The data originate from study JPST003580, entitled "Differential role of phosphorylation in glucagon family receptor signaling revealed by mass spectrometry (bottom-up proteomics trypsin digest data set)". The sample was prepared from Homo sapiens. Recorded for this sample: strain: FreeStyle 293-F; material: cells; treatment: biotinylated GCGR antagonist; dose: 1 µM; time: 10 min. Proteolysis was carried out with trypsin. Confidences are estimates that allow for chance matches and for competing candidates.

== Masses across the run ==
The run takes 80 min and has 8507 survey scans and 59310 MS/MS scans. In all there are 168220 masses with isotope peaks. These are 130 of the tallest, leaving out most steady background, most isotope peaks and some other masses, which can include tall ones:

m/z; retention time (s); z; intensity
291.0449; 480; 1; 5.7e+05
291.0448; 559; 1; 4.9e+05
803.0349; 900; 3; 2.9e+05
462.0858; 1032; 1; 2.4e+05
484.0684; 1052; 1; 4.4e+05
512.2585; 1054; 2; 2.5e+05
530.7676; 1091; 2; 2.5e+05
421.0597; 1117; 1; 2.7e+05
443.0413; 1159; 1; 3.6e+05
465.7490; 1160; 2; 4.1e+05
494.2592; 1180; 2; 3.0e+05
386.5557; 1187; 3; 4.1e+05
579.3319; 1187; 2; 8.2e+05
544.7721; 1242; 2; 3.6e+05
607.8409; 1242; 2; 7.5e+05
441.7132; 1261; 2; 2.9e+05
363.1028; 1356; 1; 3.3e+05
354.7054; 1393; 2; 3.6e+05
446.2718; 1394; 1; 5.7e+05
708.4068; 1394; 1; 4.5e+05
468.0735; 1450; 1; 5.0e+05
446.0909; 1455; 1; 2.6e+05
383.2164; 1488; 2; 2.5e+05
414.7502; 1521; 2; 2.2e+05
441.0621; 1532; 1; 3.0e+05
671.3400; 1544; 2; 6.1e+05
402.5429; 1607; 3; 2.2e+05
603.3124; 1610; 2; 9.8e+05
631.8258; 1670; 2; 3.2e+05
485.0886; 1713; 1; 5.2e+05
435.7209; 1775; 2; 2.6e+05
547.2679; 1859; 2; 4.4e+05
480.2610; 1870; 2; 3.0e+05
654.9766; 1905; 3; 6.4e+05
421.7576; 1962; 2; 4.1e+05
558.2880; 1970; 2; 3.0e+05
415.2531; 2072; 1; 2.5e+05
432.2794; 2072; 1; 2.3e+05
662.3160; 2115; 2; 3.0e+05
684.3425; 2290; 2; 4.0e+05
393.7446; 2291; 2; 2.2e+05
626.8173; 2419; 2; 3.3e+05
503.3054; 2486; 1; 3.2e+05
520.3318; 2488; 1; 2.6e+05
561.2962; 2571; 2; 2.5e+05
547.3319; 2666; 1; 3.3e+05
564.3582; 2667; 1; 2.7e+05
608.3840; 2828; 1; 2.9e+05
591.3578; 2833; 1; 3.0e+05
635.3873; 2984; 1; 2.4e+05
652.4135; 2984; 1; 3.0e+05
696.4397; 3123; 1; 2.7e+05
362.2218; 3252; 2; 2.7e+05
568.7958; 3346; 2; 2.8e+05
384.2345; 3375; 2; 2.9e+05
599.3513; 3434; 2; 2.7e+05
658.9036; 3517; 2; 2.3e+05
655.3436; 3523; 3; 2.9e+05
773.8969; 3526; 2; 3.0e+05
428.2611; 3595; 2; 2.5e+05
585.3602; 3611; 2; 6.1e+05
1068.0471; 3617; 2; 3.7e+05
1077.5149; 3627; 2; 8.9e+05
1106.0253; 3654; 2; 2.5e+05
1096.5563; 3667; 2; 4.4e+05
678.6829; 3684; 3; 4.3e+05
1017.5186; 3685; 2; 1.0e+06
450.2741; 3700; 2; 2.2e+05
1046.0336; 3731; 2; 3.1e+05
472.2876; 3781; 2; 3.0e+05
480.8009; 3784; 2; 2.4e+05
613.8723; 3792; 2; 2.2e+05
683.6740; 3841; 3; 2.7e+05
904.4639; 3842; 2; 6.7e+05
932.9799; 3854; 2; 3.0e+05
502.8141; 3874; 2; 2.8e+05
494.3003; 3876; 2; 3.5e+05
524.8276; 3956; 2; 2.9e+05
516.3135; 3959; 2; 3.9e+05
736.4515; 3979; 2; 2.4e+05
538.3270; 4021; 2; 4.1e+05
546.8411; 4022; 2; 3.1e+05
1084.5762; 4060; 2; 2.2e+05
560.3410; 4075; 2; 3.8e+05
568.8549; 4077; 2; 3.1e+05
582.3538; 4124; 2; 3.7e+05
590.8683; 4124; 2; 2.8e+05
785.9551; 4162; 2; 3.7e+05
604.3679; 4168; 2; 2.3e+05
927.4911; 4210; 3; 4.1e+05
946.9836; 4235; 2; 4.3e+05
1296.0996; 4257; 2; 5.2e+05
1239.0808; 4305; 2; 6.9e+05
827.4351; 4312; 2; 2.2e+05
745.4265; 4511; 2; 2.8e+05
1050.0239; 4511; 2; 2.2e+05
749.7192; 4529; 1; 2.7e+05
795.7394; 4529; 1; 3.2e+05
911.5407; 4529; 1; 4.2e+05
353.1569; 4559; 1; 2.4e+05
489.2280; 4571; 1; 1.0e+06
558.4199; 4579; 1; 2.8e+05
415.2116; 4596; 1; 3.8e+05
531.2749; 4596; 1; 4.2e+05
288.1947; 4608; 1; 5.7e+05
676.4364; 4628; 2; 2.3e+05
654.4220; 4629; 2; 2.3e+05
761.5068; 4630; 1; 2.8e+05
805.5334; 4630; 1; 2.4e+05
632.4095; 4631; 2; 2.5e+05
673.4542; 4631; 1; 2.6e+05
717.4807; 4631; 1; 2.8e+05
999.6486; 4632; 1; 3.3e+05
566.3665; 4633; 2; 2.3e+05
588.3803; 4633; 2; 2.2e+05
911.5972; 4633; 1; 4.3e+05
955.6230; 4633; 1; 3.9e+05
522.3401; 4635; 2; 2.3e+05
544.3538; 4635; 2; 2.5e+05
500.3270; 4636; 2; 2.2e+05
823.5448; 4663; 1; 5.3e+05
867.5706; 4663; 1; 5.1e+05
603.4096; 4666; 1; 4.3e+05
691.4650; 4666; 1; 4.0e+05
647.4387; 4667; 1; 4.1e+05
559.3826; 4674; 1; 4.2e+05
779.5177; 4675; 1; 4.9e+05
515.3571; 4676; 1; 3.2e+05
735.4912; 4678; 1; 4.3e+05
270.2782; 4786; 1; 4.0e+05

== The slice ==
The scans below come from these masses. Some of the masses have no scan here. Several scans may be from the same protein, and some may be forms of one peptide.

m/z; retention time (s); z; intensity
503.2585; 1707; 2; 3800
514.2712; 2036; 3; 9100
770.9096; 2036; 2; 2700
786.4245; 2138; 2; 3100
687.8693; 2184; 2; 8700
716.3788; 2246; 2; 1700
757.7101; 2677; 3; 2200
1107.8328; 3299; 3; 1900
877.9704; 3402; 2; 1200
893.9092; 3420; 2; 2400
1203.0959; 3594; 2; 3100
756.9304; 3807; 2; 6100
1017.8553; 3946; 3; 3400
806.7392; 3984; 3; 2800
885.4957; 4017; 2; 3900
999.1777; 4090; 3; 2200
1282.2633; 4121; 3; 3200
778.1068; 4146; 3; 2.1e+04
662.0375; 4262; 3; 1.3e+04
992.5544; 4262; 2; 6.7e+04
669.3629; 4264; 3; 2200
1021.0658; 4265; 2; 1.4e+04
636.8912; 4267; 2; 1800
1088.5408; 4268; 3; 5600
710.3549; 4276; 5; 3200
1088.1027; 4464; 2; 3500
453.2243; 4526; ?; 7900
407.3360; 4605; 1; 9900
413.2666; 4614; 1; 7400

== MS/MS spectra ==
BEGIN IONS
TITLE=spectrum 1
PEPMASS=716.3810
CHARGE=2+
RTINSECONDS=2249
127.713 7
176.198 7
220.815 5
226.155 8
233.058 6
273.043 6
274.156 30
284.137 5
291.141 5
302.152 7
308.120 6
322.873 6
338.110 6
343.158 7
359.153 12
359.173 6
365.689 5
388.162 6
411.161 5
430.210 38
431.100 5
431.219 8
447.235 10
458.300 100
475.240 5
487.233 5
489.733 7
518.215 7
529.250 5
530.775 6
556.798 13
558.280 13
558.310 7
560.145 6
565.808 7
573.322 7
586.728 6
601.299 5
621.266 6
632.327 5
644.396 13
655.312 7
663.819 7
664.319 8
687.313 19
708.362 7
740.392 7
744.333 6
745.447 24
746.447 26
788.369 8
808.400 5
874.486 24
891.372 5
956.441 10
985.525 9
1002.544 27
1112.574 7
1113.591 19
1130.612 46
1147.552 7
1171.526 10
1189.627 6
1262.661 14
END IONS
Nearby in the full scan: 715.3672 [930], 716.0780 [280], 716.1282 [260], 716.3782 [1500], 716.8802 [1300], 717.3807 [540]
Leading candidate: [Carbamidomethyl]-IMQQETSVPTLK - leaning
Explained peaks:
| m/z | ion |
|---|---|
| 274.156 | a2 |
| 284.137 | b2-H2O |
| 302.152 | b2 |
| 430.210 | b3 |
| 458.300 | y4 |
| 556.798 | y10-H2O++ |
| 558.280 | b4 |
| 565.808 | y10++ |
| 644.396 | y6 |
| 687.313 | b5 |
| 745.447 | y7 |
| 788.369 | b6 |
| 874.486 | y8 |
| 956.441 | b8-H2O |
| 985.525 | y9-NH3 |
| 1002.544 | y9 |
| 1112.574 | y10-H2O |
| 1113.591 | y10-NH3 |
| 1130.612 | y10 |

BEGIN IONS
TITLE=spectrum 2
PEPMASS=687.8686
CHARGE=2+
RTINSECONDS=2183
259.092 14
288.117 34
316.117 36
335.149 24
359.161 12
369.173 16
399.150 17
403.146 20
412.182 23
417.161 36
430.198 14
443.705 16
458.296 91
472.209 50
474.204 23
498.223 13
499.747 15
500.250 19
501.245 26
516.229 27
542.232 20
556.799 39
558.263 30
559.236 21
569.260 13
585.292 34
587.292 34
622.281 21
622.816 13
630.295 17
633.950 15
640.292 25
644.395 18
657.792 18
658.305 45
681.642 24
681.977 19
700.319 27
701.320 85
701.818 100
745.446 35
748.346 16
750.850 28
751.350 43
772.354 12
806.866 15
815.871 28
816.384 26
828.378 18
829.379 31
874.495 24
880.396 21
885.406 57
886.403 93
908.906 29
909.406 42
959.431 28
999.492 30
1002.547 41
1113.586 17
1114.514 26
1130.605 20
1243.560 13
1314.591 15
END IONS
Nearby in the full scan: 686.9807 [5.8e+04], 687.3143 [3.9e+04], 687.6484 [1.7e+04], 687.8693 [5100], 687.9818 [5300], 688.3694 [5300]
Leading candidate: IMQQETSVPTLK - confident
Explained peaks:
| m/z | ion |
|---|---|
| 458.296 | y4 |
| 501.245 | b4 |
| 556.799 | y10-H2O++ |
| 622.816 | y11-NH3++ |
| 630.295 | b5 |
| 644.395 | y6 |
| 745.446 | y7 |
| 874.495 | y8 |
| 1002.547 | y9 |
| 1113.586 | y10-NH3 |
| 1130.605 | y10 |
Looks chimeric with: AATGEEVSAEDLGGADLHC[Carbamidomethyl]R, charge 3, m/z 686.64; its peaks: y2 335.149, y3 472.209, b6 559.236, y4 585.292, b7 658.305, y5 700.319, y7 828.378, y8 885.406

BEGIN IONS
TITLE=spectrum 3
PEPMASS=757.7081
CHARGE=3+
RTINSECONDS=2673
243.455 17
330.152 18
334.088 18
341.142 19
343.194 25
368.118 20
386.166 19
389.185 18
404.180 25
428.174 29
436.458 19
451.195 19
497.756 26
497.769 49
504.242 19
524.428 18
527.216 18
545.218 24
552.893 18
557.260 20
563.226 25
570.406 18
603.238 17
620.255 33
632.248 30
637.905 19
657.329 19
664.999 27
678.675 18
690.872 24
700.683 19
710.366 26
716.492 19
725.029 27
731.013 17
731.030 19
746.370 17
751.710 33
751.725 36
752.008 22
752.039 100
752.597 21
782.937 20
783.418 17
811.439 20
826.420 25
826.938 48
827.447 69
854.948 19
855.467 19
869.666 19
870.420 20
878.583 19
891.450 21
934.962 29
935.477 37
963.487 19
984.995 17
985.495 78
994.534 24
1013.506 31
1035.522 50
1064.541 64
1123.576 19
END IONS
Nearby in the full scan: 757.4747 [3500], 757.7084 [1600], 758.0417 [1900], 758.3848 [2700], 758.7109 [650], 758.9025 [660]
Leading candidate: unassigned

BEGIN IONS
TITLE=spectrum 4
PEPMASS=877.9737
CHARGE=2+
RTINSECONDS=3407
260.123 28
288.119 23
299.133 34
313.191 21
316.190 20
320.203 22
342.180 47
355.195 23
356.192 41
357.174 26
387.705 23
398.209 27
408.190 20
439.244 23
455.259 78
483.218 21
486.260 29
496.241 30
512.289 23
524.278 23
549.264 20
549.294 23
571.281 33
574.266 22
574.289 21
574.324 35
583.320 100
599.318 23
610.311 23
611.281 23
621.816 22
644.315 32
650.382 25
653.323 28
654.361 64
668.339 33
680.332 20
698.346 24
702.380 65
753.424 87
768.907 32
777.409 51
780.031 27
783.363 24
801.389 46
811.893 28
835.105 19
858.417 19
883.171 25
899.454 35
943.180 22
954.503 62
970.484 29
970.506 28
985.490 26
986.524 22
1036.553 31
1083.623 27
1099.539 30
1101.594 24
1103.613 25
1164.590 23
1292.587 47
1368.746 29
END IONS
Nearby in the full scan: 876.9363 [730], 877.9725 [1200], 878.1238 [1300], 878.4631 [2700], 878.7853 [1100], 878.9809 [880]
Leading candidate: AQAALQAVNSVQSGNLAL - fairly confident
Explained peaks:
| m/z | ion |
|---|---|
| 342.180 | b4 |
| 356.192 | int. GNLA |
| 455.259 | b5 |
| 574.324 | y6 |
| 583.320 | b6 |
| 654.361 | b7 |
| 702.380 | y7 |
| 753.424 | b8 |
| 954.503 | b10 |
| 985.490 | y10-NH3 |
| 1036.553 | b11-NH3 |
| 1101.594 | y11 |
| 1164.590 | b12-NH3 |

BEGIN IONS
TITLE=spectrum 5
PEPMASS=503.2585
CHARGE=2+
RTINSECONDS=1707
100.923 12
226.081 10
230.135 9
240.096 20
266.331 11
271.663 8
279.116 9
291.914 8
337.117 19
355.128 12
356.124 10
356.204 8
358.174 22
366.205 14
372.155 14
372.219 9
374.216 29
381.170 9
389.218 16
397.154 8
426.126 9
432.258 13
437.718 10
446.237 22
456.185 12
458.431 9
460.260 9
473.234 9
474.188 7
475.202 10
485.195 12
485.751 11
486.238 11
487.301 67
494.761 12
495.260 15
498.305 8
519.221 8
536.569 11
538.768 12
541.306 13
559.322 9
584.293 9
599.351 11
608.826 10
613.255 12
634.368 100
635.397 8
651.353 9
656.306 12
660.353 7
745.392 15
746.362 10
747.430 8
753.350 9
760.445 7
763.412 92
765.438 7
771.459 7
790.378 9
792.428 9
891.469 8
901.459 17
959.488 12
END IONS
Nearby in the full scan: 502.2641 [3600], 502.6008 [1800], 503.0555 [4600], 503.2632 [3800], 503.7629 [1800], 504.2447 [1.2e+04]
Leading candidate: NQEFLQAR - confident
Explained peaks:
| m/z | ion |
|---|---|
| 226.081 | b2-NH3 |
| 355.128 | b3-NH3 |
| 356.204 | y3-H2O |
| 372.155 | b3 |
| 374.216 | y3 |
| 389.218 | int. FLQ |
| 446.237 | y7++ |
| 487.301 | y4 |
| 519.221 | b4 |
| 634.368 | y5 |
| 745.392 | y6-H2O |
| 763.412 | y6 |
| 891.469 | y7 |

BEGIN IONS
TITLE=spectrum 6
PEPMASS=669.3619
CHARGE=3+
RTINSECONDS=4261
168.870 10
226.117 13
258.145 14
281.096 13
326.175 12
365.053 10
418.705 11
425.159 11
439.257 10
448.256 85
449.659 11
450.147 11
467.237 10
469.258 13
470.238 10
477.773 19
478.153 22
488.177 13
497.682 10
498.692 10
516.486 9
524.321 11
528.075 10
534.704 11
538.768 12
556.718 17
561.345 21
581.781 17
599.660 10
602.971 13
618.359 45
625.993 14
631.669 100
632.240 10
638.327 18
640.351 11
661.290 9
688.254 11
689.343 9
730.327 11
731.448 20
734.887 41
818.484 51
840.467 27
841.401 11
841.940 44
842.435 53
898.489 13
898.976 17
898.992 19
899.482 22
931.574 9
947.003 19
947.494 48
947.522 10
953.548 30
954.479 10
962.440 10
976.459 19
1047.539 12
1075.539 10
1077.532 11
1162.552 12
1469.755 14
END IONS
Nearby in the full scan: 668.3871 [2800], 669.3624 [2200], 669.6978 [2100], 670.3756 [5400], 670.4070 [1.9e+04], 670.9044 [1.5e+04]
Leading candidate: LPIDVTEGEVISLGLPFGK with a sodium ion in place of a proton (+21.982 Da) (unlocalised) - fairly confident
Explained peaks:
| m/z | ion |
|---|---|
| 258.145 | int. SLG |
| 326.175 | int. PID |
| 439.257 | b4 |
| 448.256 | y4 |
| 561.345 | y5 |
| 618.359 | y6 |
| 731.448 | y7 |
| 734.887 | y14++ |
| 818.484 | y8 |
| 841.940 | y16++ |
| 842.435 | y16++ isotope |
| 898.489 | y17++ |
| 898.992 | y17++ isotope |
| 931.574 | y9 |
| 947.003 | y18++ |
| 976.459 | b9 |
| 1047.539 | a10 |
| 1075.539 | b10 |

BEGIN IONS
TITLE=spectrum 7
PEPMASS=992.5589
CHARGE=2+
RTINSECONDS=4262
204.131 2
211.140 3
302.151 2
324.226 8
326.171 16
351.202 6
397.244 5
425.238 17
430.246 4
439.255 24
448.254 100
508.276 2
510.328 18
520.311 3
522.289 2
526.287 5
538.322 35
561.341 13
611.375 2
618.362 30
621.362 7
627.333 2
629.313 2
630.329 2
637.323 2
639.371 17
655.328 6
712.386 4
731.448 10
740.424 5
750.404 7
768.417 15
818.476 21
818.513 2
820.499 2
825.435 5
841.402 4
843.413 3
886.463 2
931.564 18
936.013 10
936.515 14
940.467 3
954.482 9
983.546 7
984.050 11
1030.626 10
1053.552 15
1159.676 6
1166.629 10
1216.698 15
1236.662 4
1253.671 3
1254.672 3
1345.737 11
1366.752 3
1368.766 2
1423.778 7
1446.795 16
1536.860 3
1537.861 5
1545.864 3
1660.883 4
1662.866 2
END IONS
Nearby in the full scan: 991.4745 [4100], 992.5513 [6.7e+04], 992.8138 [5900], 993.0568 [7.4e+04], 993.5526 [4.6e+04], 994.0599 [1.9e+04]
Against scan 6, the neutral mass is about 21.96 Da lighter. Shared peaks include that scan's b4, y4, y5, y6, y7, y8 and y9. Moved by the same mass, divided by the ion's charge: that scan's b9 to 954.482, y18++ to 936.013.
Leading candidate: LPIDVTEGEVISLGLPFGK - confident
Explained peaks:
| m/z | ion |
|---|---|
| 204.131 | y2 |
| 302.151 | int. PFG |
| 324.226 | b3 |
| 326.171 | int. PID |
| 351.202 | y3 |
| 425.238 | int. PIDV |
| 430.246 | y4-H2O |
| 439.255 | b4 |
| 448.254 | y4 |
| 510.328 | a5 |
| 520.311 | b5-H2O |
| 526.287 | int. PIDVT |
| 538.322 | b5 |
| 561.341 | y5 |
| 611.375 | a6 |
| 618.362 | y6 |
| 621.362 | b6-H2O |
| 639.371 | b6 |
| 655.328 | int. PIDVTE |
| 731.448 | y7 |
| 740.424 | a7 |
| 750.404 | b7-H2O |
| 768.417 | b7 |
| 818.476 | y8 |
| 825.435 | b8 |
| 931.564 | y9 |
| 936.013 | y18++ |
| 936.515 | y18++ isotope |
| 954.482 | b9 |
| 983.546 | p-H2O++ |
| 984.050 | p-NH3++ |
| 1030.626 | y10 |
| 1053.552 | b10 |
| 1159.676 | y11 |
| 1166.629 | b11 |
| 1216.698 | y12 |
| 1253.671 | b12 |
| 1254.672 | b12 isotope |
| 1345.737 | y13 |
| 1366.752 | b13 |
| 1423.778 | b14 |
| 1446.795 | y14 |
| 1536.860 | b15 |
| 1537.861 | b15 isotope |
| 1545.864 | y15 |
| 1660.883 | y16 |

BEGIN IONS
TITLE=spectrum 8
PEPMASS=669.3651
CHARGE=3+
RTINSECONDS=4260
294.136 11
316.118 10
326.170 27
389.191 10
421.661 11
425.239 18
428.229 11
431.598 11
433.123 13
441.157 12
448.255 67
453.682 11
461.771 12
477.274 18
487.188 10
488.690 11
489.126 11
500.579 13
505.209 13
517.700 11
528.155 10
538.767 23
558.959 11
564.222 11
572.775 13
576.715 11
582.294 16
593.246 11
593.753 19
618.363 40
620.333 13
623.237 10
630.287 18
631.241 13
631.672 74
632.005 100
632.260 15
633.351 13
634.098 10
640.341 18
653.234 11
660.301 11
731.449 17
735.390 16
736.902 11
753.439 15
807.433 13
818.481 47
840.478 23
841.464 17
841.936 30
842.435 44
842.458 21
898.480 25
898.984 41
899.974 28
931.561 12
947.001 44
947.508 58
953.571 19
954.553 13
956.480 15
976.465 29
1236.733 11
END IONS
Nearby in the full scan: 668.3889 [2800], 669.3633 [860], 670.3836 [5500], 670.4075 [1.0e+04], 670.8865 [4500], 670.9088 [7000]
The same precursor as scan 6 and at about the same time. A modification may sit on another residue here, which would move the fragments between the two sites. Recurring here: scan 6's y4, y6, y7, y8, y9, y16++, y17++ and y18++.
Leading candidate: LPIDVTEGEVISLGLPFGK + a sodium ion in place of a proton (+21.982 Da) (site open) - fairly confident
Explained peaks:
| m/z | ion |
|---|---|
| 326.170 | int. PID |
| 425.239 | int. PIDV |
| 448.255 | y4 |
| 618.363 | y6 |
| 631.672 | y18+++ |
| 632.005 | y18+++ isotope |
| 731.449 | y7 |
| 818.481 | y8 |
| 841.936 | y16++ |
| 842.435 | y16++ isotope |
| 898.480 | y17++ |
| 898.984 | y17++ isotope |
| 931.561 | y9 |
| 947.001 | y18++ |
| 947.508 | y18++ isotope |
| 976.465 | b9 |

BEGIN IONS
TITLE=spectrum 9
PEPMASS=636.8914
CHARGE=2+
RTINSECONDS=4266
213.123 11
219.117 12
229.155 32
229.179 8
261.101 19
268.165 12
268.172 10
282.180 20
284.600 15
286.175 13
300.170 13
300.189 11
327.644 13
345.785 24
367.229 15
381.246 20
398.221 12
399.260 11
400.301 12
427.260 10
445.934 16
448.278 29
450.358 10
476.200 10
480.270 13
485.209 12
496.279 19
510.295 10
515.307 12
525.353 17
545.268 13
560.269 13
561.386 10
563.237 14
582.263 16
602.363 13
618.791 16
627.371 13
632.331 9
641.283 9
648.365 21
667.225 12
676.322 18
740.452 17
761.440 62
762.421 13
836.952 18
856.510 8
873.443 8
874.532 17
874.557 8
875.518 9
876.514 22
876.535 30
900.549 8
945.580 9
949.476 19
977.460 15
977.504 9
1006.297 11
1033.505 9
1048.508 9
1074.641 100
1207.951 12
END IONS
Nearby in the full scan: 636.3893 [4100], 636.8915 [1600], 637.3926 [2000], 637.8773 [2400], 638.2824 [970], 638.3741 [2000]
Leading candidate: VVSIIAELLSTK - fairly confident
Explained peaks:
| m/z | ion |
|---|---|
| 268.165 | b3-H2O |
| 286.175 | b3 |
| 381.246 | b4-H2O |
| 399.260 | b4 |
| 448.278 | y4 |
| 761.440 | y7 |
| 856.510 | y8-H2O |
| 874.532 | y8 |
| 1074.641 | y10 |

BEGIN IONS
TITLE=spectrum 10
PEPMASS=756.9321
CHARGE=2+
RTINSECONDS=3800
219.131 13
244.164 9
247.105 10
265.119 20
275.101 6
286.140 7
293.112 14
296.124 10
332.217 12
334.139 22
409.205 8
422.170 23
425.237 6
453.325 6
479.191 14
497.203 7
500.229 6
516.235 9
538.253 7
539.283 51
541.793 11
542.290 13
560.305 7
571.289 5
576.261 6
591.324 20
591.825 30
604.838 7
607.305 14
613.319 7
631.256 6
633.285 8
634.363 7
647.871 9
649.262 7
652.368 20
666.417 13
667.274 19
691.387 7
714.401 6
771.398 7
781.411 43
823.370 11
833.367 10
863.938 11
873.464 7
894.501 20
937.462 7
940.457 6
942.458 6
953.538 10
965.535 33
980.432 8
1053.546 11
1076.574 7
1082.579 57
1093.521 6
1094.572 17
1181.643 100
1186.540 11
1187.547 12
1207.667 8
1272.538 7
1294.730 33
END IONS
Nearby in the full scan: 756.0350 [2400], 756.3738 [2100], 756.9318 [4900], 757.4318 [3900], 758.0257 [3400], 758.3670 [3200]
Leading candidate: KLPIDVTEGEVISL - leaning
Explained peaks:
| m/z | ion |
|---|---|
| 219.131 | y2 |
| 286.140 | int. GEV |
| 332.217 | y3 |
| 541.793 | b10++ |
| 542.290 | b10++ isotope |
| 591.324 | b11++ |
| 647.871 | b12++ |
| 666.417 | b6 |
| 691.387 | b13++ |
| 953.538 | b9 |
| 1082.579 | b10 |
| 1181.643 | b11 |
| 1294.730 | b12 |

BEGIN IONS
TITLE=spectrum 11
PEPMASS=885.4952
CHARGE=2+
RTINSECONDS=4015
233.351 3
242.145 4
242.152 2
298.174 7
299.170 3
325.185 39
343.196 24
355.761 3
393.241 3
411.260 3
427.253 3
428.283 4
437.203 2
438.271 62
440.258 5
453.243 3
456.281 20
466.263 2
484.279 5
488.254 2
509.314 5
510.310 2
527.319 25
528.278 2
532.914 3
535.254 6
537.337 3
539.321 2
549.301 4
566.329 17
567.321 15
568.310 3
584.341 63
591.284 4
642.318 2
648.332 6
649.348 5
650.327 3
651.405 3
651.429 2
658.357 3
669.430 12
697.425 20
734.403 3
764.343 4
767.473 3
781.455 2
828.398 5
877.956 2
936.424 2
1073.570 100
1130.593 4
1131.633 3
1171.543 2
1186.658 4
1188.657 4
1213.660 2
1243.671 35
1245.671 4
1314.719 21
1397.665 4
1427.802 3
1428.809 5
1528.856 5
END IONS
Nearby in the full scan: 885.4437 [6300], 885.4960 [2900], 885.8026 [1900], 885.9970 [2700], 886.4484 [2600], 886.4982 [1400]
Leading candidate: [Carbamidomethyl]-AITIAGIPQSIIEC[Carbamidomethyl]VK - leaning
Explained peaks:
| m/z | ion |
|---|---|
| 242.152 | b2 |
| 325.185 | b3-H2O |
| 343.196 | b3 |
| 438.271 | b4-H2O |
| 456.281 | b4 |
| 509.314 | b5-H2O |
| 527.319 | b5 |
| 528.278 | y9-H2O++ |
| 535.254 | y4 |
| 539.321 | int. PQSII |
| 566.329 | b6-H2O |
| 584.341 | b6 |
| 648.332 | y5 |
| 649.348 | y12-NH3++ |
| 669.430 | a7 |
| 697.425 | b7 |
| 1073.570 | y9 |
| 1186.658 | y10 |
| 1243.671 | y11 |
| 1314.719 | y12 |
| 1427.802 | y13 |
| 1428.809 | y13 isotope |
| 1528.856 | y14 |

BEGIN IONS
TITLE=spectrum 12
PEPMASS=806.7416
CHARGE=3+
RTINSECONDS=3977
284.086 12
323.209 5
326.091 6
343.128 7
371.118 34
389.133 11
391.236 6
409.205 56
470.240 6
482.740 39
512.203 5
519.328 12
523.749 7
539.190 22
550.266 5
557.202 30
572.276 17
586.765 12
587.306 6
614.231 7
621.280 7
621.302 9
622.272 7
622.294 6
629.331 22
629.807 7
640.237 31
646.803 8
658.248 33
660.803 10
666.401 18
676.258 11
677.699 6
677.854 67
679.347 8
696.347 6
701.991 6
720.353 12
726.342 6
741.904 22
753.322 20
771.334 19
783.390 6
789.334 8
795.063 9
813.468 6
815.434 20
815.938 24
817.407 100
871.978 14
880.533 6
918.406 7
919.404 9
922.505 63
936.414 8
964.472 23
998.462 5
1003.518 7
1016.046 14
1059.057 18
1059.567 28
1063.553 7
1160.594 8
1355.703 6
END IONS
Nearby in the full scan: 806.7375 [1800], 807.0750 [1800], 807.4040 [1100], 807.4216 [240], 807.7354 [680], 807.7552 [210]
Leading candidate: [Carbamidomethyl]-EDSWTLFKPPPVFPVDNSSAK - tentative; else ED[Carbamidomethyl]SWTLFKPPPVFPVDNSSAK - doubtful; else E[Carbamidomethyl]DSWTLFKPPPVFPVDNSSAK - doubtful
Positional isomers that this scan does not fully resolve.
Explained peaks under the best match:
| m/z | ion |
|---|---|
| 284.086 | b2-H2O |
| 323.209 | int. KPP |
| 371.118 | b3-H2O |
| 389.133 | b3 |
| 391.236 | int. PPPV |
| 409.205 | y8++ |
| 482.740 | y9++ |
| 523.749 | b8-H2O++ |
| 557.202 | b4-H2O |
| 572.276 | b9-H2O++ |
| 621.280 | y6 |
| 621.302 | b10-NH3++ |
| 629.331 | y12++ |
| 629.807 | b10++ |
| 658.248 | b5-H2O |
| 676.258 | b5 |
| 677.854 | y13++ |
| 720.353 | y7 |
| 741.904 | y14++ |
| 771.334 | b6-H2O |
| 789.334 | b6 |
| 815.434 | y15++ |
| 815.938 | y15++ isotope |
| 817.407 | y8 |
| 871.978 | y16++ |
| 918.406 | b7-H2O |
| 922.505 | y17++ |
| 936.414 | b7 |
| 964.472 | y9 |
| 1059.057 | y19++ |
| 1059.567 | y19++ isotope |
| 1063.553 | y10 |
| 1160.594 | y11 |

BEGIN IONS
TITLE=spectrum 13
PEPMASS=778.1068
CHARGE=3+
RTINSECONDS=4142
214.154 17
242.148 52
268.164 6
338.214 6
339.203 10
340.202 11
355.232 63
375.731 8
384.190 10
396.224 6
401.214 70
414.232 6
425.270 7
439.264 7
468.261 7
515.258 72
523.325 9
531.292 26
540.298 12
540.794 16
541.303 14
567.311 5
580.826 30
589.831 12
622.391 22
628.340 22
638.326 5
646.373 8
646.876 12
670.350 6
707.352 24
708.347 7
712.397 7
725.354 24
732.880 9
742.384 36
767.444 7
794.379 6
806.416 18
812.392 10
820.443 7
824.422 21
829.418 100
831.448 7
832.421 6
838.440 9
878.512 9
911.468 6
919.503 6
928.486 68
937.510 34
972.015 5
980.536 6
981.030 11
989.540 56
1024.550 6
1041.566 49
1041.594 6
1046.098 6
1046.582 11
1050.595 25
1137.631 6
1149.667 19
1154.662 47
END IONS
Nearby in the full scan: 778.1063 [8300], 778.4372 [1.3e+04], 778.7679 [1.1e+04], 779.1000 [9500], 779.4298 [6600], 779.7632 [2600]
Leading candidate: [Carbamidomethyl]-IAIPGLAGAGNSVLLVSNLNPER - leaning
Explained peaks:
| m/z | ion |
|---|---|
| 214.154 | a2 |
| 242.148 | b2 |
| 268.164 | int. IPG |
| 339.203 | int. AIPG |
| 355.232 | b3 |
| 384.190 | y3-NH3 |
| 396.224 | int. PGLAG |
| 401.214 | y3 |
| 414.232 | int. NSVL |
| 515.258 | y4 |
| 622.391 | b6 |
| 628.340 | y5 |
| 725.354 | y6-NH3 |
| 742.384 | y6 |
| 812.392 | y7-NH3 |
| 820.443 | y16++ |
| 829.418 | y7 |
| 878.512 | b10 |
| 911.468 | y8-NH3 |
| 928.486 | y8 |
| 980.536 | y20-H2O++ |
| 981.030 | y20-NH3++ |
| 989.540 | y20++ |
| 1024.550 | y9-NH3 |
| 1041.566 | y9 |
| 1046.098 | y21++ |
| 1137.631 | y10-NH3 |
| 1154.662 | y10 |

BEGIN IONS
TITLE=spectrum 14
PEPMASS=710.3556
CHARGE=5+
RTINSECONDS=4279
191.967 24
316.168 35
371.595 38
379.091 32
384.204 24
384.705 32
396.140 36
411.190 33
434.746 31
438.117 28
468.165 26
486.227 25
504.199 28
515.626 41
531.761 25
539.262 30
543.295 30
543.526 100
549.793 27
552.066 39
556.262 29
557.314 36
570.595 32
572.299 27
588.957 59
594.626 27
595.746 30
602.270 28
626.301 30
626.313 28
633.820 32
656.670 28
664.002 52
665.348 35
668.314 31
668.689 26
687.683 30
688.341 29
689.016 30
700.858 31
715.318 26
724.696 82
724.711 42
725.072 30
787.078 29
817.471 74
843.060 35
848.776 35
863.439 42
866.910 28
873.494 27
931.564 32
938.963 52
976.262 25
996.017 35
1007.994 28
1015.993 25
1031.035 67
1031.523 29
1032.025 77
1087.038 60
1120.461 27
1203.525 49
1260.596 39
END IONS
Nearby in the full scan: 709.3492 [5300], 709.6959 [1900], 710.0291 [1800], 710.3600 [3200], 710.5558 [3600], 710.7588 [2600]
Leading candidate: MALIQMGSVEEAVQALIDLHNHDLGENH[Carbamidomethyl]HLR - doubtful; else MALIQMGSVEEAVQALIDLHNHDLGENHH[Carbamidomethyl]LR - doubtful; else MALIQMGSVEEAVQALIDLHNH[Carbamidomethyl]DLGENHHLR - doubtful; else MALIQMGSVEEAVQALIDLH[Carbamidomethyl]NHDLGENHHLR - doubtful
Positional isomers that this scan does not fully resolve.
Explained peaks under the best match:
| m/z | ion |
|---|---|
| 316.168 | b3 |
| 557.314 | b5 |
| 626.313 | y15+++ |
| 633.820 | y10-H2O++ |
| 664.002 | y16+++ |
| 687.683 | y17+++ |
| 688.341 | b6 |
| 787.078 | y20+++ |
| 938.963 | y15++ |
| 1031.035 | y17++ |
| 1260.596 | b12 |

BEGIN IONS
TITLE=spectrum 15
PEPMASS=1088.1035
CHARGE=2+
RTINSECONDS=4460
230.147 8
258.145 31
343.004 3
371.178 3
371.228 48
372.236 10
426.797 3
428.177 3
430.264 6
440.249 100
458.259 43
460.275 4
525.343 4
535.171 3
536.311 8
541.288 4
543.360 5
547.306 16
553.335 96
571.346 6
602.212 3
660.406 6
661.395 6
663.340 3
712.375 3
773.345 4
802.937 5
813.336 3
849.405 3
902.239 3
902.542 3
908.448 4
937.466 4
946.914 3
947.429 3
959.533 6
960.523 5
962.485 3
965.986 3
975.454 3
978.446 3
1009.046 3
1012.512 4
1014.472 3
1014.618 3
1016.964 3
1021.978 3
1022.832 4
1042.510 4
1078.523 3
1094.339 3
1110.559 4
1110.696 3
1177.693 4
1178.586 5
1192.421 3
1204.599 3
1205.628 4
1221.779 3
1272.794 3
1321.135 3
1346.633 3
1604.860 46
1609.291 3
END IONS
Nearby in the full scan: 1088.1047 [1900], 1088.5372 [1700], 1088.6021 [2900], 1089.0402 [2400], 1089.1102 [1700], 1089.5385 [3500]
Leading candidate: [Carbamidomethyl]-SLLSIPNTDYIQLLSEIAK - leaning
Explained peaks:
| m/z | ion |
|---|---|
| 230.147 | a2 |
| 258.145 | b2 |
| 371.228 | b3 |
| 428.177 | int. PNTD |
| 430.264 | a4 |
| 440.249 | b4-H2O |
| 458.259 | b4 |
| 460.275 | y4 |
| 547.306 | y5 |
| 553.335 | b5-H2O |
| 571.346 | b5 |
| 660.406 | y6 |
| 802.937 | y14++ |
| 959.533 | y17++ |
| 1014.618 | y9 |
| 1177.693 | y10 |
| 1604.860 | y14 |

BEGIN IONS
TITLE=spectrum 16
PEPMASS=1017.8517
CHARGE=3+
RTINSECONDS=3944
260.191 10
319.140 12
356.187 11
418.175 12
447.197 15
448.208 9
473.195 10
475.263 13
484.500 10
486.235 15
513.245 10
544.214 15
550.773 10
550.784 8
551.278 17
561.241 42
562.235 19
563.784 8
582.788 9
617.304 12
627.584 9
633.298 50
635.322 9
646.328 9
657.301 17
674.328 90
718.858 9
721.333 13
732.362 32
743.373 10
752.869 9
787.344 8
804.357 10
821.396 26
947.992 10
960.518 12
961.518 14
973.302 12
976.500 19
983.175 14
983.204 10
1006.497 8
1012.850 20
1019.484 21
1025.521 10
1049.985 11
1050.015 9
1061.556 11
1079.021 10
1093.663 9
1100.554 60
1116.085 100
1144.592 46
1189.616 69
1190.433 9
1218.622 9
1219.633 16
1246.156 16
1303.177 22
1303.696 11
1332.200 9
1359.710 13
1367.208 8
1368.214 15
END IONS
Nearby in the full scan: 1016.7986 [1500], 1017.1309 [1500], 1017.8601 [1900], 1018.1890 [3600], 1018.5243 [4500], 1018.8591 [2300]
Leading candidate: no confident match

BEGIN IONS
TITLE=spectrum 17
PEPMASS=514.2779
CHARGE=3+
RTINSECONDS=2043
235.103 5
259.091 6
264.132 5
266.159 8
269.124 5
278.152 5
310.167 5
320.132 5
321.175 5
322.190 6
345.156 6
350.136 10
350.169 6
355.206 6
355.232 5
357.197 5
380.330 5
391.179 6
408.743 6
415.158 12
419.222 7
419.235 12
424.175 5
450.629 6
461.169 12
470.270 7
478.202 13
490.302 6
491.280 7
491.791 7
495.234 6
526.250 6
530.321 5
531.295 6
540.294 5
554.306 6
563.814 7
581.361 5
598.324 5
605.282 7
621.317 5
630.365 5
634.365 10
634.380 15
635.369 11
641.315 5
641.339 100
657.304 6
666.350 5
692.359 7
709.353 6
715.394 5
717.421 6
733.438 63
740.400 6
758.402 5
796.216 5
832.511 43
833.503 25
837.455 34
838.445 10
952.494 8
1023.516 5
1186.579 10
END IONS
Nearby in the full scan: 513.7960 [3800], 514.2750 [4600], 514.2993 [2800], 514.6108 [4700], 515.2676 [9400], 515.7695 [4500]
Leading candidate: LLQYADPVSAQHAK - confident
Explained peaks:
| m/z | ion |
|---|---|
| 321.175 | y6++ |
| 350.136 | int. YAD |
| 355.206 | y3 |
| 355.232 | b3 |
| 419.235 | y8++ |
| 554.306 | y5 |
| 641.339 | y6 |
| 740.400 | y7 |
| 837.455 | y8 |
| 952.494 | y9 |
| 1023.516 | y10 |
| 1186.579 | y11 |

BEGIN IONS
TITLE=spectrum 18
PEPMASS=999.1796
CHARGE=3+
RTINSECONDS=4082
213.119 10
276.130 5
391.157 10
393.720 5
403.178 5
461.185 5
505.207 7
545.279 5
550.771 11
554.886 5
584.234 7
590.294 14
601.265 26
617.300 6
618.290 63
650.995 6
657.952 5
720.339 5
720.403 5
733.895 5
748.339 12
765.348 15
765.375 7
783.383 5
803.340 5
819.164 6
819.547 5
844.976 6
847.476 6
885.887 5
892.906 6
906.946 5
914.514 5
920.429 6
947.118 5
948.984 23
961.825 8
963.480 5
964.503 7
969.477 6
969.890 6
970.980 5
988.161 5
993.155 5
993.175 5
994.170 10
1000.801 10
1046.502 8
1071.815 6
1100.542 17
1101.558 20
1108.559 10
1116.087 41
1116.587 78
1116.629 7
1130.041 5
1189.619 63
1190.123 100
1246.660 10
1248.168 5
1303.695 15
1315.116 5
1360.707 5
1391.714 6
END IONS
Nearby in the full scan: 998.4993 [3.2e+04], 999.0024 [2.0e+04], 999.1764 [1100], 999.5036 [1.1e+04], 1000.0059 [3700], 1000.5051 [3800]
Leading candidate: N[Deamidated]FQNIFPPSATLHLSNIPPSVSEEDLK - leaning; else NFQN[Deamidated]IFPPSATLHLSNIPPSVSEEDLK - doubtful; else NFQ[Deamidated]NIFPPSATLHLSNIPPSVSEEDLK - doubtful
Positional isomers that this scan does not fully resolve.
Explained peaks under the best match:
| m/z | ion |
|---|---|
| 391.157 | b3 |
| 505.207 | b4 |
| 550.771 | y10++ |
| 590.294 | a5 |
| 601.265 | b5-NH3 |
| 618.290 | b5 |
| 720.339 | y6 |
| 748.339 | b6-NH3 |
| 765.348 | b6 |
| 993.175 | p-H2O+++ |
| 1046.502 | b9 |
| 1100.542 | y10 |
| 1116.087 | y21++ |
| 1116.587 | y21++ isotope |
| 1189.619 | y22++ |
| 1190.123 | y22++ isotope |

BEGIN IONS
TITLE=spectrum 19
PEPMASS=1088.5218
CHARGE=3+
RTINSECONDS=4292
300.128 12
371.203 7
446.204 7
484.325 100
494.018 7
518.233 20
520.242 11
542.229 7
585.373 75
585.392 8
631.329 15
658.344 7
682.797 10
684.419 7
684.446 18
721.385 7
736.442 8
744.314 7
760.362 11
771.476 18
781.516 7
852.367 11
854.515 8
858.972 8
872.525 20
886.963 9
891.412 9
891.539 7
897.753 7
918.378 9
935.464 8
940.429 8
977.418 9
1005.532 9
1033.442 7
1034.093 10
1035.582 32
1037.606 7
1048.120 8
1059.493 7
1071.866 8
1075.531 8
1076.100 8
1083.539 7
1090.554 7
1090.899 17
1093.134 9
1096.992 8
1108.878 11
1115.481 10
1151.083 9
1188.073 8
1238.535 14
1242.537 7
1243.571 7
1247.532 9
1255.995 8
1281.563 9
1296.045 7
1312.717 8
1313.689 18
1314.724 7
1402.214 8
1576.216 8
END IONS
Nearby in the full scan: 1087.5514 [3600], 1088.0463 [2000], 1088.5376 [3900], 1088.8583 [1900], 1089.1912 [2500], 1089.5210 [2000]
Leading candidate: [Carbamidomethyl]-NQAFIEMNTEEAANTMVNYYTSVTPVLR - tentative
Explained peaks:
| m/z | ion |
|---|---|
| 300.128 | b2 |
| 484.325 | y4 |
| 518.233 | b4 |
| 542.229 | int. NYYT |
| 585.373 | y5 |
| 631.329 | b5 |
| 684.446 | y6 |
| 760.362 | b6 |
| 771.476 | y7 |
| 854.515 | y8-H2O |
| 872.525 | y8 |
| 891.412 | b7 |
| 1035.582 | y9 |
| 1243.571 | y22-H2O++ |

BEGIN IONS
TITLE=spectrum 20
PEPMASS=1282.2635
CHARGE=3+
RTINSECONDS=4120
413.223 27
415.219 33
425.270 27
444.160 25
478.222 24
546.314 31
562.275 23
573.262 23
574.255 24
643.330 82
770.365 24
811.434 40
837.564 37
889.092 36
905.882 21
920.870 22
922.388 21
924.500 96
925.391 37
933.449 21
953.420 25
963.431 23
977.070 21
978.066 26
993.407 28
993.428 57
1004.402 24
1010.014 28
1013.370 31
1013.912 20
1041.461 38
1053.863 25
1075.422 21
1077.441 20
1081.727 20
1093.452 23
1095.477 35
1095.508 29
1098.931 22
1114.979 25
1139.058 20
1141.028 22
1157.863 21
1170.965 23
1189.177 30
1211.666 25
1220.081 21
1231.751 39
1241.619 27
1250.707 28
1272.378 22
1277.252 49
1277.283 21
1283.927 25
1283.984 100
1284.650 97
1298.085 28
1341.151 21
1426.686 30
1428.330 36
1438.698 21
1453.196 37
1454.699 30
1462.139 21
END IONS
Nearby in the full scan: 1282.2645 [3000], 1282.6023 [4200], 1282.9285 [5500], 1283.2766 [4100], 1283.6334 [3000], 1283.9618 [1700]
Leading candidate: VTDVLDPALGPSDEELLASLDENDELTANNDTSSER - tentative
Explained peaks:
| m/z | ion |
|---|---|
| 415.219 | b4 |
| 478.222 | y4 |
| 643.330 | b6 |
| 811.434 | b8 |
| 922.388 | y8 |
| 924.500 | b9 |
| 953.420 | y17-NH3++ |
| 993.428 | y9 |
| 1077.441 | y10-NH3 |

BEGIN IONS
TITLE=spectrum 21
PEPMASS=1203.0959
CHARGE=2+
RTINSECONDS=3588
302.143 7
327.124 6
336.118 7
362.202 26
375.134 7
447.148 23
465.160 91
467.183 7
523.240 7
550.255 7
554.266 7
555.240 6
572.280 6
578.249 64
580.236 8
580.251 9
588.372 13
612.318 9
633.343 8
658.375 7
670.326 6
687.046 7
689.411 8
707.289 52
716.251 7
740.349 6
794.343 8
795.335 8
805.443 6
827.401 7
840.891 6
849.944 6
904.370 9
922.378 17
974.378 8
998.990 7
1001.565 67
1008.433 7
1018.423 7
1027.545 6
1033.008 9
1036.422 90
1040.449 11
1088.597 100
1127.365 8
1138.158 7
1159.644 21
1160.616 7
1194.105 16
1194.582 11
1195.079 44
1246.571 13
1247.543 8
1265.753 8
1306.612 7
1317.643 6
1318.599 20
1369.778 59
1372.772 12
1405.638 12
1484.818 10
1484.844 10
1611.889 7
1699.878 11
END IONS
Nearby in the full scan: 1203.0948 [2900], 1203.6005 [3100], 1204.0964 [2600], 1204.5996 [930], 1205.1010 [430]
Leading candidate: [Carbamidomethyl]-DYEIESQNPLASPTNTLLGSAK - leaning
Explained peaks:
| m/z | ion |
|---|---|
| 336.118 | b2 |
| 362.202 | y4 |
| 447.148 | b3-H2O |
| 465.160 | b3 |
| 550.255 | a4 |
| 578.249 | b4 |
| 588.372 | y6 |
| 689.411 | y7 |
| 707.289 | b5 |
| 849.944 | y17++ |
| 904.370 | b7-H2O |
| 922.378 | b7 |
| 1001.565 | y10 |
| 1008.433 | a8 |
| 1018.423 | b8-H2O |
| 1036.422 | b8 |
| 1088.597 | y11 |
| 1159.644 | y12 |
| 1194.105 | p-H2O++ |
| 1194.582 | p-NH3++ |
| 1246.571 | b10 |
| 1369.778 | y14 |
| 1611.889 | y16 |

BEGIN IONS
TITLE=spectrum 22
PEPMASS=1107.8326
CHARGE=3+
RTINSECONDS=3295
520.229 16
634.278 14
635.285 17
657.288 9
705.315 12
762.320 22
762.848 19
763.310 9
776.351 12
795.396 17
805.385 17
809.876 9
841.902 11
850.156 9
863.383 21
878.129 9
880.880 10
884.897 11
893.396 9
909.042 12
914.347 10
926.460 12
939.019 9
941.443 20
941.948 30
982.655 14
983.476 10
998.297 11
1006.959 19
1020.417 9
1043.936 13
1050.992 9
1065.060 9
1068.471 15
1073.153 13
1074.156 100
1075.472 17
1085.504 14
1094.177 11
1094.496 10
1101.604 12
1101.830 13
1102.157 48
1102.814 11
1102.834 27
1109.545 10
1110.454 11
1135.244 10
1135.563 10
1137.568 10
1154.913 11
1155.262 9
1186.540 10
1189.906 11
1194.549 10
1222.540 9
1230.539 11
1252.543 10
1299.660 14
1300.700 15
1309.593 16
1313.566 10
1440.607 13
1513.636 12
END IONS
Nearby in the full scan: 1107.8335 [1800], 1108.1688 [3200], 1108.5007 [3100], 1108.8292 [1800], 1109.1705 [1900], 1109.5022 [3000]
Leading candidate: RGSDELFSTC[Carbamidomethyl]VTNGPFIMSSNSASAANGNDSK - fairly confident
Explained peaks:
| m/z | ion |
|---|---|
| 520.229 | y5 |
| 634.278 | y6 |
| 705.315 | y7 |
| 762.848 | b14++ |
| 776.351 | y8 |
| 805.385 | b7 |
| 863.383 | y9 |
| 884.897 | b16++ |
| 941.443 | b17++ |
| 941.948 | b17++ isotope |
| 1006.959 | b18++ |
| 1085.504 | b20-NH3++ |
| 1101.830 | p-H2O+++ |
| 1102.157 | p-NH3+++ |
| 1194.549 | b22++ |
| 1222.540 | y13 |
| 1252.543 | b11 |
| 1440.607 | y15 |

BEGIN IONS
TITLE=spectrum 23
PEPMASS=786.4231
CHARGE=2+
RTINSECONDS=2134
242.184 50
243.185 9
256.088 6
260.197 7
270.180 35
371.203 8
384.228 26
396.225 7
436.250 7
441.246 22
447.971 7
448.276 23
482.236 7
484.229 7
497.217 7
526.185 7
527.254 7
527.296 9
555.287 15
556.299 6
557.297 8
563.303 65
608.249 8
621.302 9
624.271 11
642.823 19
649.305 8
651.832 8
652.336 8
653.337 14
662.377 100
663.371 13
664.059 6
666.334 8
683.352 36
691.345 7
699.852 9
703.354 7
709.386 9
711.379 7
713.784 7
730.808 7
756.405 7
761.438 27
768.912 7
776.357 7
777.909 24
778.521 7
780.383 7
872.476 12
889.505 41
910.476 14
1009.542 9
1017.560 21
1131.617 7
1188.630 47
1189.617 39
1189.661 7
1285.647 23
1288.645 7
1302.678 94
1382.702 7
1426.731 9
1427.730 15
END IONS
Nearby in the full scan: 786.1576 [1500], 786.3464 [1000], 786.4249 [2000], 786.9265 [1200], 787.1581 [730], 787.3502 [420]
Leading candidate: [Carbamidomethyl]-VLNGNQQVVDTSLK - leaning
Explained peaks:
| m/z | ion |
|---|---|
| 242.184 | a2 |
| 260.197 | y2 |
| 270.180 | b2 |
| 384.228 | b3 |
| 436.250 | y8-H2O++ |
| 441.246 | b4 |
| 448.276 | y4 |
| 527.296 | a5 |
| 555.287 | b5 |
| 557.297 | y10-H2O++ |
| 563.303 | y5 |
| 642.823 | y12-H2O++ |
| 651.832 | y12++ |
| 652.336 | y12++ isotope |
| 662.377 | y6 |
| 683.352 | b6 |
| 699.852 | y13-NH3++ |
| 761.438 | y7 |
| 777.909 | p-NH3++ |
| 872.476 | y8-NH3 |
| 889.505 | y8 |
| 910.476 | b8 |
| 1009.542 | b9 |
| 1017.560 | y9 |
| 1131.617 | y10 |
| 1188.630 | y11 |
| 1285.647 | y12-NH3 |
| 1302.678 | y12 |

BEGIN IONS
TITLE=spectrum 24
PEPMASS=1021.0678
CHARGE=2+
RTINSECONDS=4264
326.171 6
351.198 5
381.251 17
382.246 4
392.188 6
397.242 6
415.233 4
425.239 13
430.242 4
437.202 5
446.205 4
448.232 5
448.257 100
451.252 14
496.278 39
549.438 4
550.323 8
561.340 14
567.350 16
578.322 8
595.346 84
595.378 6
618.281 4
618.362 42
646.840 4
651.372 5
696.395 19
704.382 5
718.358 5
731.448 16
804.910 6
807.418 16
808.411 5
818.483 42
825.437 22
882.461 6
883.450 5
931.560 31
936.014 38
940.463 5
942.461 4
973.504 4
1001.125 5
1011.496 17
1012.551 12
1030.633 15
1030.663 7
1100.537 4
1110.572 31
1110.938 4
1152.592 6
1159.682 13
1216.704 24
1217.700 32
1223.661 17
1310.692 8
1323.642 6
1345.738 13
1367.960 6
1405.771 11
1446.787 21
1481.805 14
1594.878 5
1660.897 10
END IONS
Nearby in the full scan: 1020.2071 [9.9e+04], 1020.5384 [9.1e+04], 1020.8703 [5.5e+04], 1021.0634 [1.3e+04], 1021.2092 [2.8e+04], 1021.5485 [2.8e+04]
Against scan 7, the neutral mass is about 57.02 Da heavier. Recurring here: scan 7's y9, y10, y11, y12, y13, y14, y16 and y18++. Shifted by that mass: that scan's b3 to 381.251, b4 to 496.278, b5 to 595.346, b6 to 696.395, b7 to 825.437.
Leading candidate: [Carbamidomethyl]-LPIDVTEGEVISLGLPFGK - fairly confident
Explained peaks:
| m/z | ion |
|---|---|
| 326.171 | int. PID |
| 381.251 | b3 |
| 415.233 | int. GLPF |
| 425.239 | int. PIDV |
| 448.257 | y4 |
| 496.278 | b4 |
| 561.340 | y5 |
| 567.350 | a5 |
| 595.346 | b5 |
| 618.362 | y6 |
| 696.395 | b6 |
| 731.448 | y7 |
| 807.418 | b7-H2O |
| 818.483 | y8 |
| 825.437 | b7 |
| 882.461 | b8 |
| 931.560 | y9 |
| 936.014 | y18++ |
| 1011.496 | b9 |
| 1012.551 | p-NH3++ |
| 1030.633 | y10 |
| 1110.572 | b10 |
| 1159.682 | y11 |
| 1216.704 | y12 |
| 1217.700 | y12 isotope |
| 1223.661 | b11 |
| 1310.692 | b12 |
| 1345.738 | y13 |
| 1405.771 | b13-H2O |
| 1446.787 | y14 |
| 1660.897 | y16 |

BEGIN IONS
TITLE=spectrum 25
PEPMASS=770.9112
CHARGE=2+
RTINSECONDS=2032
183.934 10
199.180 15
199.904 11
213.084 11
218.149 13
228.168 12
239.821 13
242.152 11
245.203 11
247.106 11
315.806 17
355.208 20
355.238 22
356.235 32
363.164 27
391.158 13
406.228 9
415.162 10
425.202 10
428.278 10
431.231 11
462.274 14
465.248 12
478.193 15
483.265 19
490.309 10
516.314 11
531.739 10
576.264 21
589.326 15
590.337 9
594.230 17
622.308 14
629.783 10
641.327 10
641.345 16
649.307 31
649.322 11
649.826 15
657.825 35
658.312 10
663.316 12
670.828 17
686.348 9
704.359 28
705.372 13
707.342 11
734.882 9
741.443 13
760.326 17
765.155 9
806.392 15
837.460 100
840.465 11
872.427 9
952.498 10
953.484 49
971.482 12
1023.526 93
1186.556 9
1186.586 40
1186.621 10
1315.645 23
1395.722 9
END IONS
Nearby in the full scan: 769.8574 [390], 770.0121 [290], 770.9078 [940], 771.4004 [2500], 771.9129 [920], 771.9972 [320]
Same neutral mass as scan 17, in a different charge state and at about the same time. Recurring here: scan 17's b3, y3, y6, y8, y9, y10 and y11.
Leading candidate: LLQYADPVSAQHAK - confident
Explained peaks:
| m/z | ion |
|---|---|
| 199.180 | a2 |
| 218.149 | y2 |
| 242.152 | int. LQ |
| 355.208 | y3 |
| 355.238 | b3 |
| 363.164 | int. QYA |
| 478.193 | int. QYAD |
| 483.265 | y4 |
| 589.326 | b5 |
| 641.345 | y6 |
| 649.307 | y12-NH3++ |
| 657.825 | y12++ |
| 686.348 | b6-H2O |
| 704.359 | b6 |
| 705.372 | y13-H2O++ |
| 837.460 | y8 |
| 952.498 | y9 |
| 1023.526 | y10 |
| 1186.586 | y11 |
| 1186.621 | b11 |

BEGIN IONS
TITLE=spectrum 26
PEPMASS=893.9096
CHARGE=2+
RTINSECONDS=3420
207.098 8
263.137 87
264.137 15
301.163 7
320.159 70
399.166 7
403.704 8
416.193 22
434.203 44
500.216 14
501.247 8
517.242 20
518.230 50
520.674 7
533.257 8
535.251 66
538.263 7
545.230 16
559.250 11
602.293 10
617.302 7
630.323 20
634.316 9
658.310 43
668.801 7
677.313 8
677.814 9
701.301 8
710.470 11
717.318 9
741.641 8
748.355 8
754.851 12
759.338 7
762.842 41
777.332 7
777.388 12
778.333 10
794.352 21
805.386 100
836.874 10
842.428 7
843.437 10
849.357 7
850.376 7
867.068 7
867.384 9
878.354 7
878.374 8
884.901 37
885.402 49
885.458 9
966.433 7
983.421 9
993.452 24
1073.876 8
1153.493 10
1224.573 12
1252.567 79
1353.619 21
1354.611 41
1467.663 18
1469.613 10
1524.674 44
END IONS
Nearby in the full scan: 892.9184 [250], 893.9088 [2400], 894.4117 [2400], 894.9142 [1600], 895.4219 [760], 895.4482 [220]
Against scan 22, the neutral mass is about 1534.67 Da lighter. The peaks in common include that scan's b7, b11 and b14++.
Leading candidate: RGSDELFSTC[Carbamidomethyl]VTNGPF - confident
Explained peaks:
| m/z | ion |
|---|---|
| 263.137 | y2 |
| 301.163 | b3 |
| 320.159 | y3 |
| 399.166 | b4-NH3 |
| 416.193 | b4 |
| 434.203 | y4 |
| 517.242 | y5-H2O |
| 518.230 | y5-NH3 |
| 535.251 | y5 |
| 545.230 | b5 |
| 617.302 | y6-NH3 |
| 630.323 | a6 |
| 634.316 | y6 |
| 658.310 | b6 |
| 668.801 | b12-NH3++ |
| 677.313 | b12++ |
| 677.814 | b12++ isotope |
| 762.842 | b14++ |
| 777.332 | y7-NH3 |
| 777.388 | a7 |
| 794.352 | y7 |
| 805.386 | b7 |
| 878.374 | y8-NH3 |
| 884.901 | p-H2O++ |
| 885.402 | p-NH3++ |
| 993.452 | b9 |
| 1153.493 | b10 |
| 1224.573 | y11-H2O |
| 1252.567 | b11 |
| 1353.619 | b12 |
| 1354.611 | y12-NH3 |
| 1467.663 | b13 |
| 1469.613 | y13-NH3 |
| 1524.674 | b14 |

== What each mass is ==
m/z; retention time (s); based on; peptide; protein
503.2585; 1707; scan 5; NQEFLQAR; NES
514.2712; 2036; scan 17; LLQYADPVSAQHAK; PTBP1
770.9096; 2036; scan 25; LLQYADPVSAQHAK; PTBP1
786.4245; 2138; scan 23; [Carbamidomethyl]-VLNGNQQVVDTSLK (uncertain); NUFIP2, if the peptide is right
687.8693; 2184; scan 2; IMQQETSVPTLK; NUFIP2
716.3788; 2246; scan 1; [Carbamidomethyl]-IMQQETSVPTLK (uncertain); NUFIP2, if the peptide is right
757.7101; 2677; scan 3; unassigned; -
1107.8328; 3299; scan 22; RGSDELFSTC[Carbamidomethyl]VTNGPFIMSSNSASAANGNDSK; PTBP1
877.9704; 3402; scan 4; AQAALQAVNSVQSGNLAL; PTBP1
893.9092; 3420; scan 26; RGSDELFSTC[Carbamidomethyl]VTNGPF; PTBP1
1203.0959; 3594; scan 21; [Carbamidomethyl]-DYEIESQNPLASPTNTLLGSAK (uncertain); NUFIP2, if the peptide is right
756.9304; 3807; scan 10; KLPIDVTEGEVISL (uncertain); PTBP1, if the peptide is right
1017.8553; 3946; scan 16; unassigned; -
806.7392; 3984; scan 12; [Carbamidomethyl]-EDSWTLFKPPPVFPVDNSSAK (only a guess); NUFIP2, if the peptide is right
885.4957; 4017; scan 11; [Carbamidomethyl]-AITIAGIPQSIIEC[Carbamidomethyl]VK (uncertain); PCBP2, if the peptide is right
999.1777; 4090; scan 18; N[Deamidated]FQNIFPPSATLHLSNIPPSVSEEDLK (site uncertain); PTBP1
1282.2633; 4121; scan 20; VTDVLDPALGPSDEELLASLDENDELTANNDTSSER (uncertain); RMI1, if the peptide is right
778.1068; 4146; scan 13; [Carbamidomethyl]-IAIPGLAGAGNSVLLVSNLNPER (uncertain); PTBP1, if the peptide is right
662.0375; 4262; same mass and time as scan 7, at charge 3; LPIDVTEGEVISLGLPFGK; PTBP1
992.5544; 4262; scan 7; LPIDVTEGEVISLGLPFGK; PTBP1
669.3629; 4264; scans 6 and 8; LPIDVTEGEVISLGLPFGK + a sodium ion in place of a proton (+21.982 Da) (site open); PTBP1
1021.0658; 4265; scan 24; [Carbamidomethyl]-LPIDVTEGEVISLGLPFGK; PTBP1
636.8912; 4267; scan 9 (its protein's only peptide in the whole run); VVSIIAELLSTK; MYO1D (rests on one peptide)
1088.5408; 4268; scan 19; [Carbamidomethyl]-NQAFIEMNTEEAANTMVNYYTSVTPVLR (only a guess); PTBP1, if the peptide is right
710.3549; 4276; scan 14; MALIQMGSVEEAVQALIDLHNHDLGENH[Carbamidomethyl]HLR (only a guess); PTBP1, if the peptide is right
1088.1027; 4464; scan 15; [Carbamidomethyl]-SLLSIPNTDYIQLLSEIAK (uncertain); PRKRA, if the peptide is right
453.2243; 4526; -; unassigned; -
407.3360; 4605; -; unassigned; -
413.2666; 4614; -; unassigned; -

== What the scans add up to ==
- Scans 4, 6, 7, 8, 17, 18, 22, 24, 25 and 26: 6 peptides of Polypyrimidine tract-binding protein 1 (PTBP1, P26599). These scans cover residues 14-45, 66-84, 147-164, 225-238 and 471-497 of its 557 residues. Scans 10, 13, 14 and 19 may belong here too.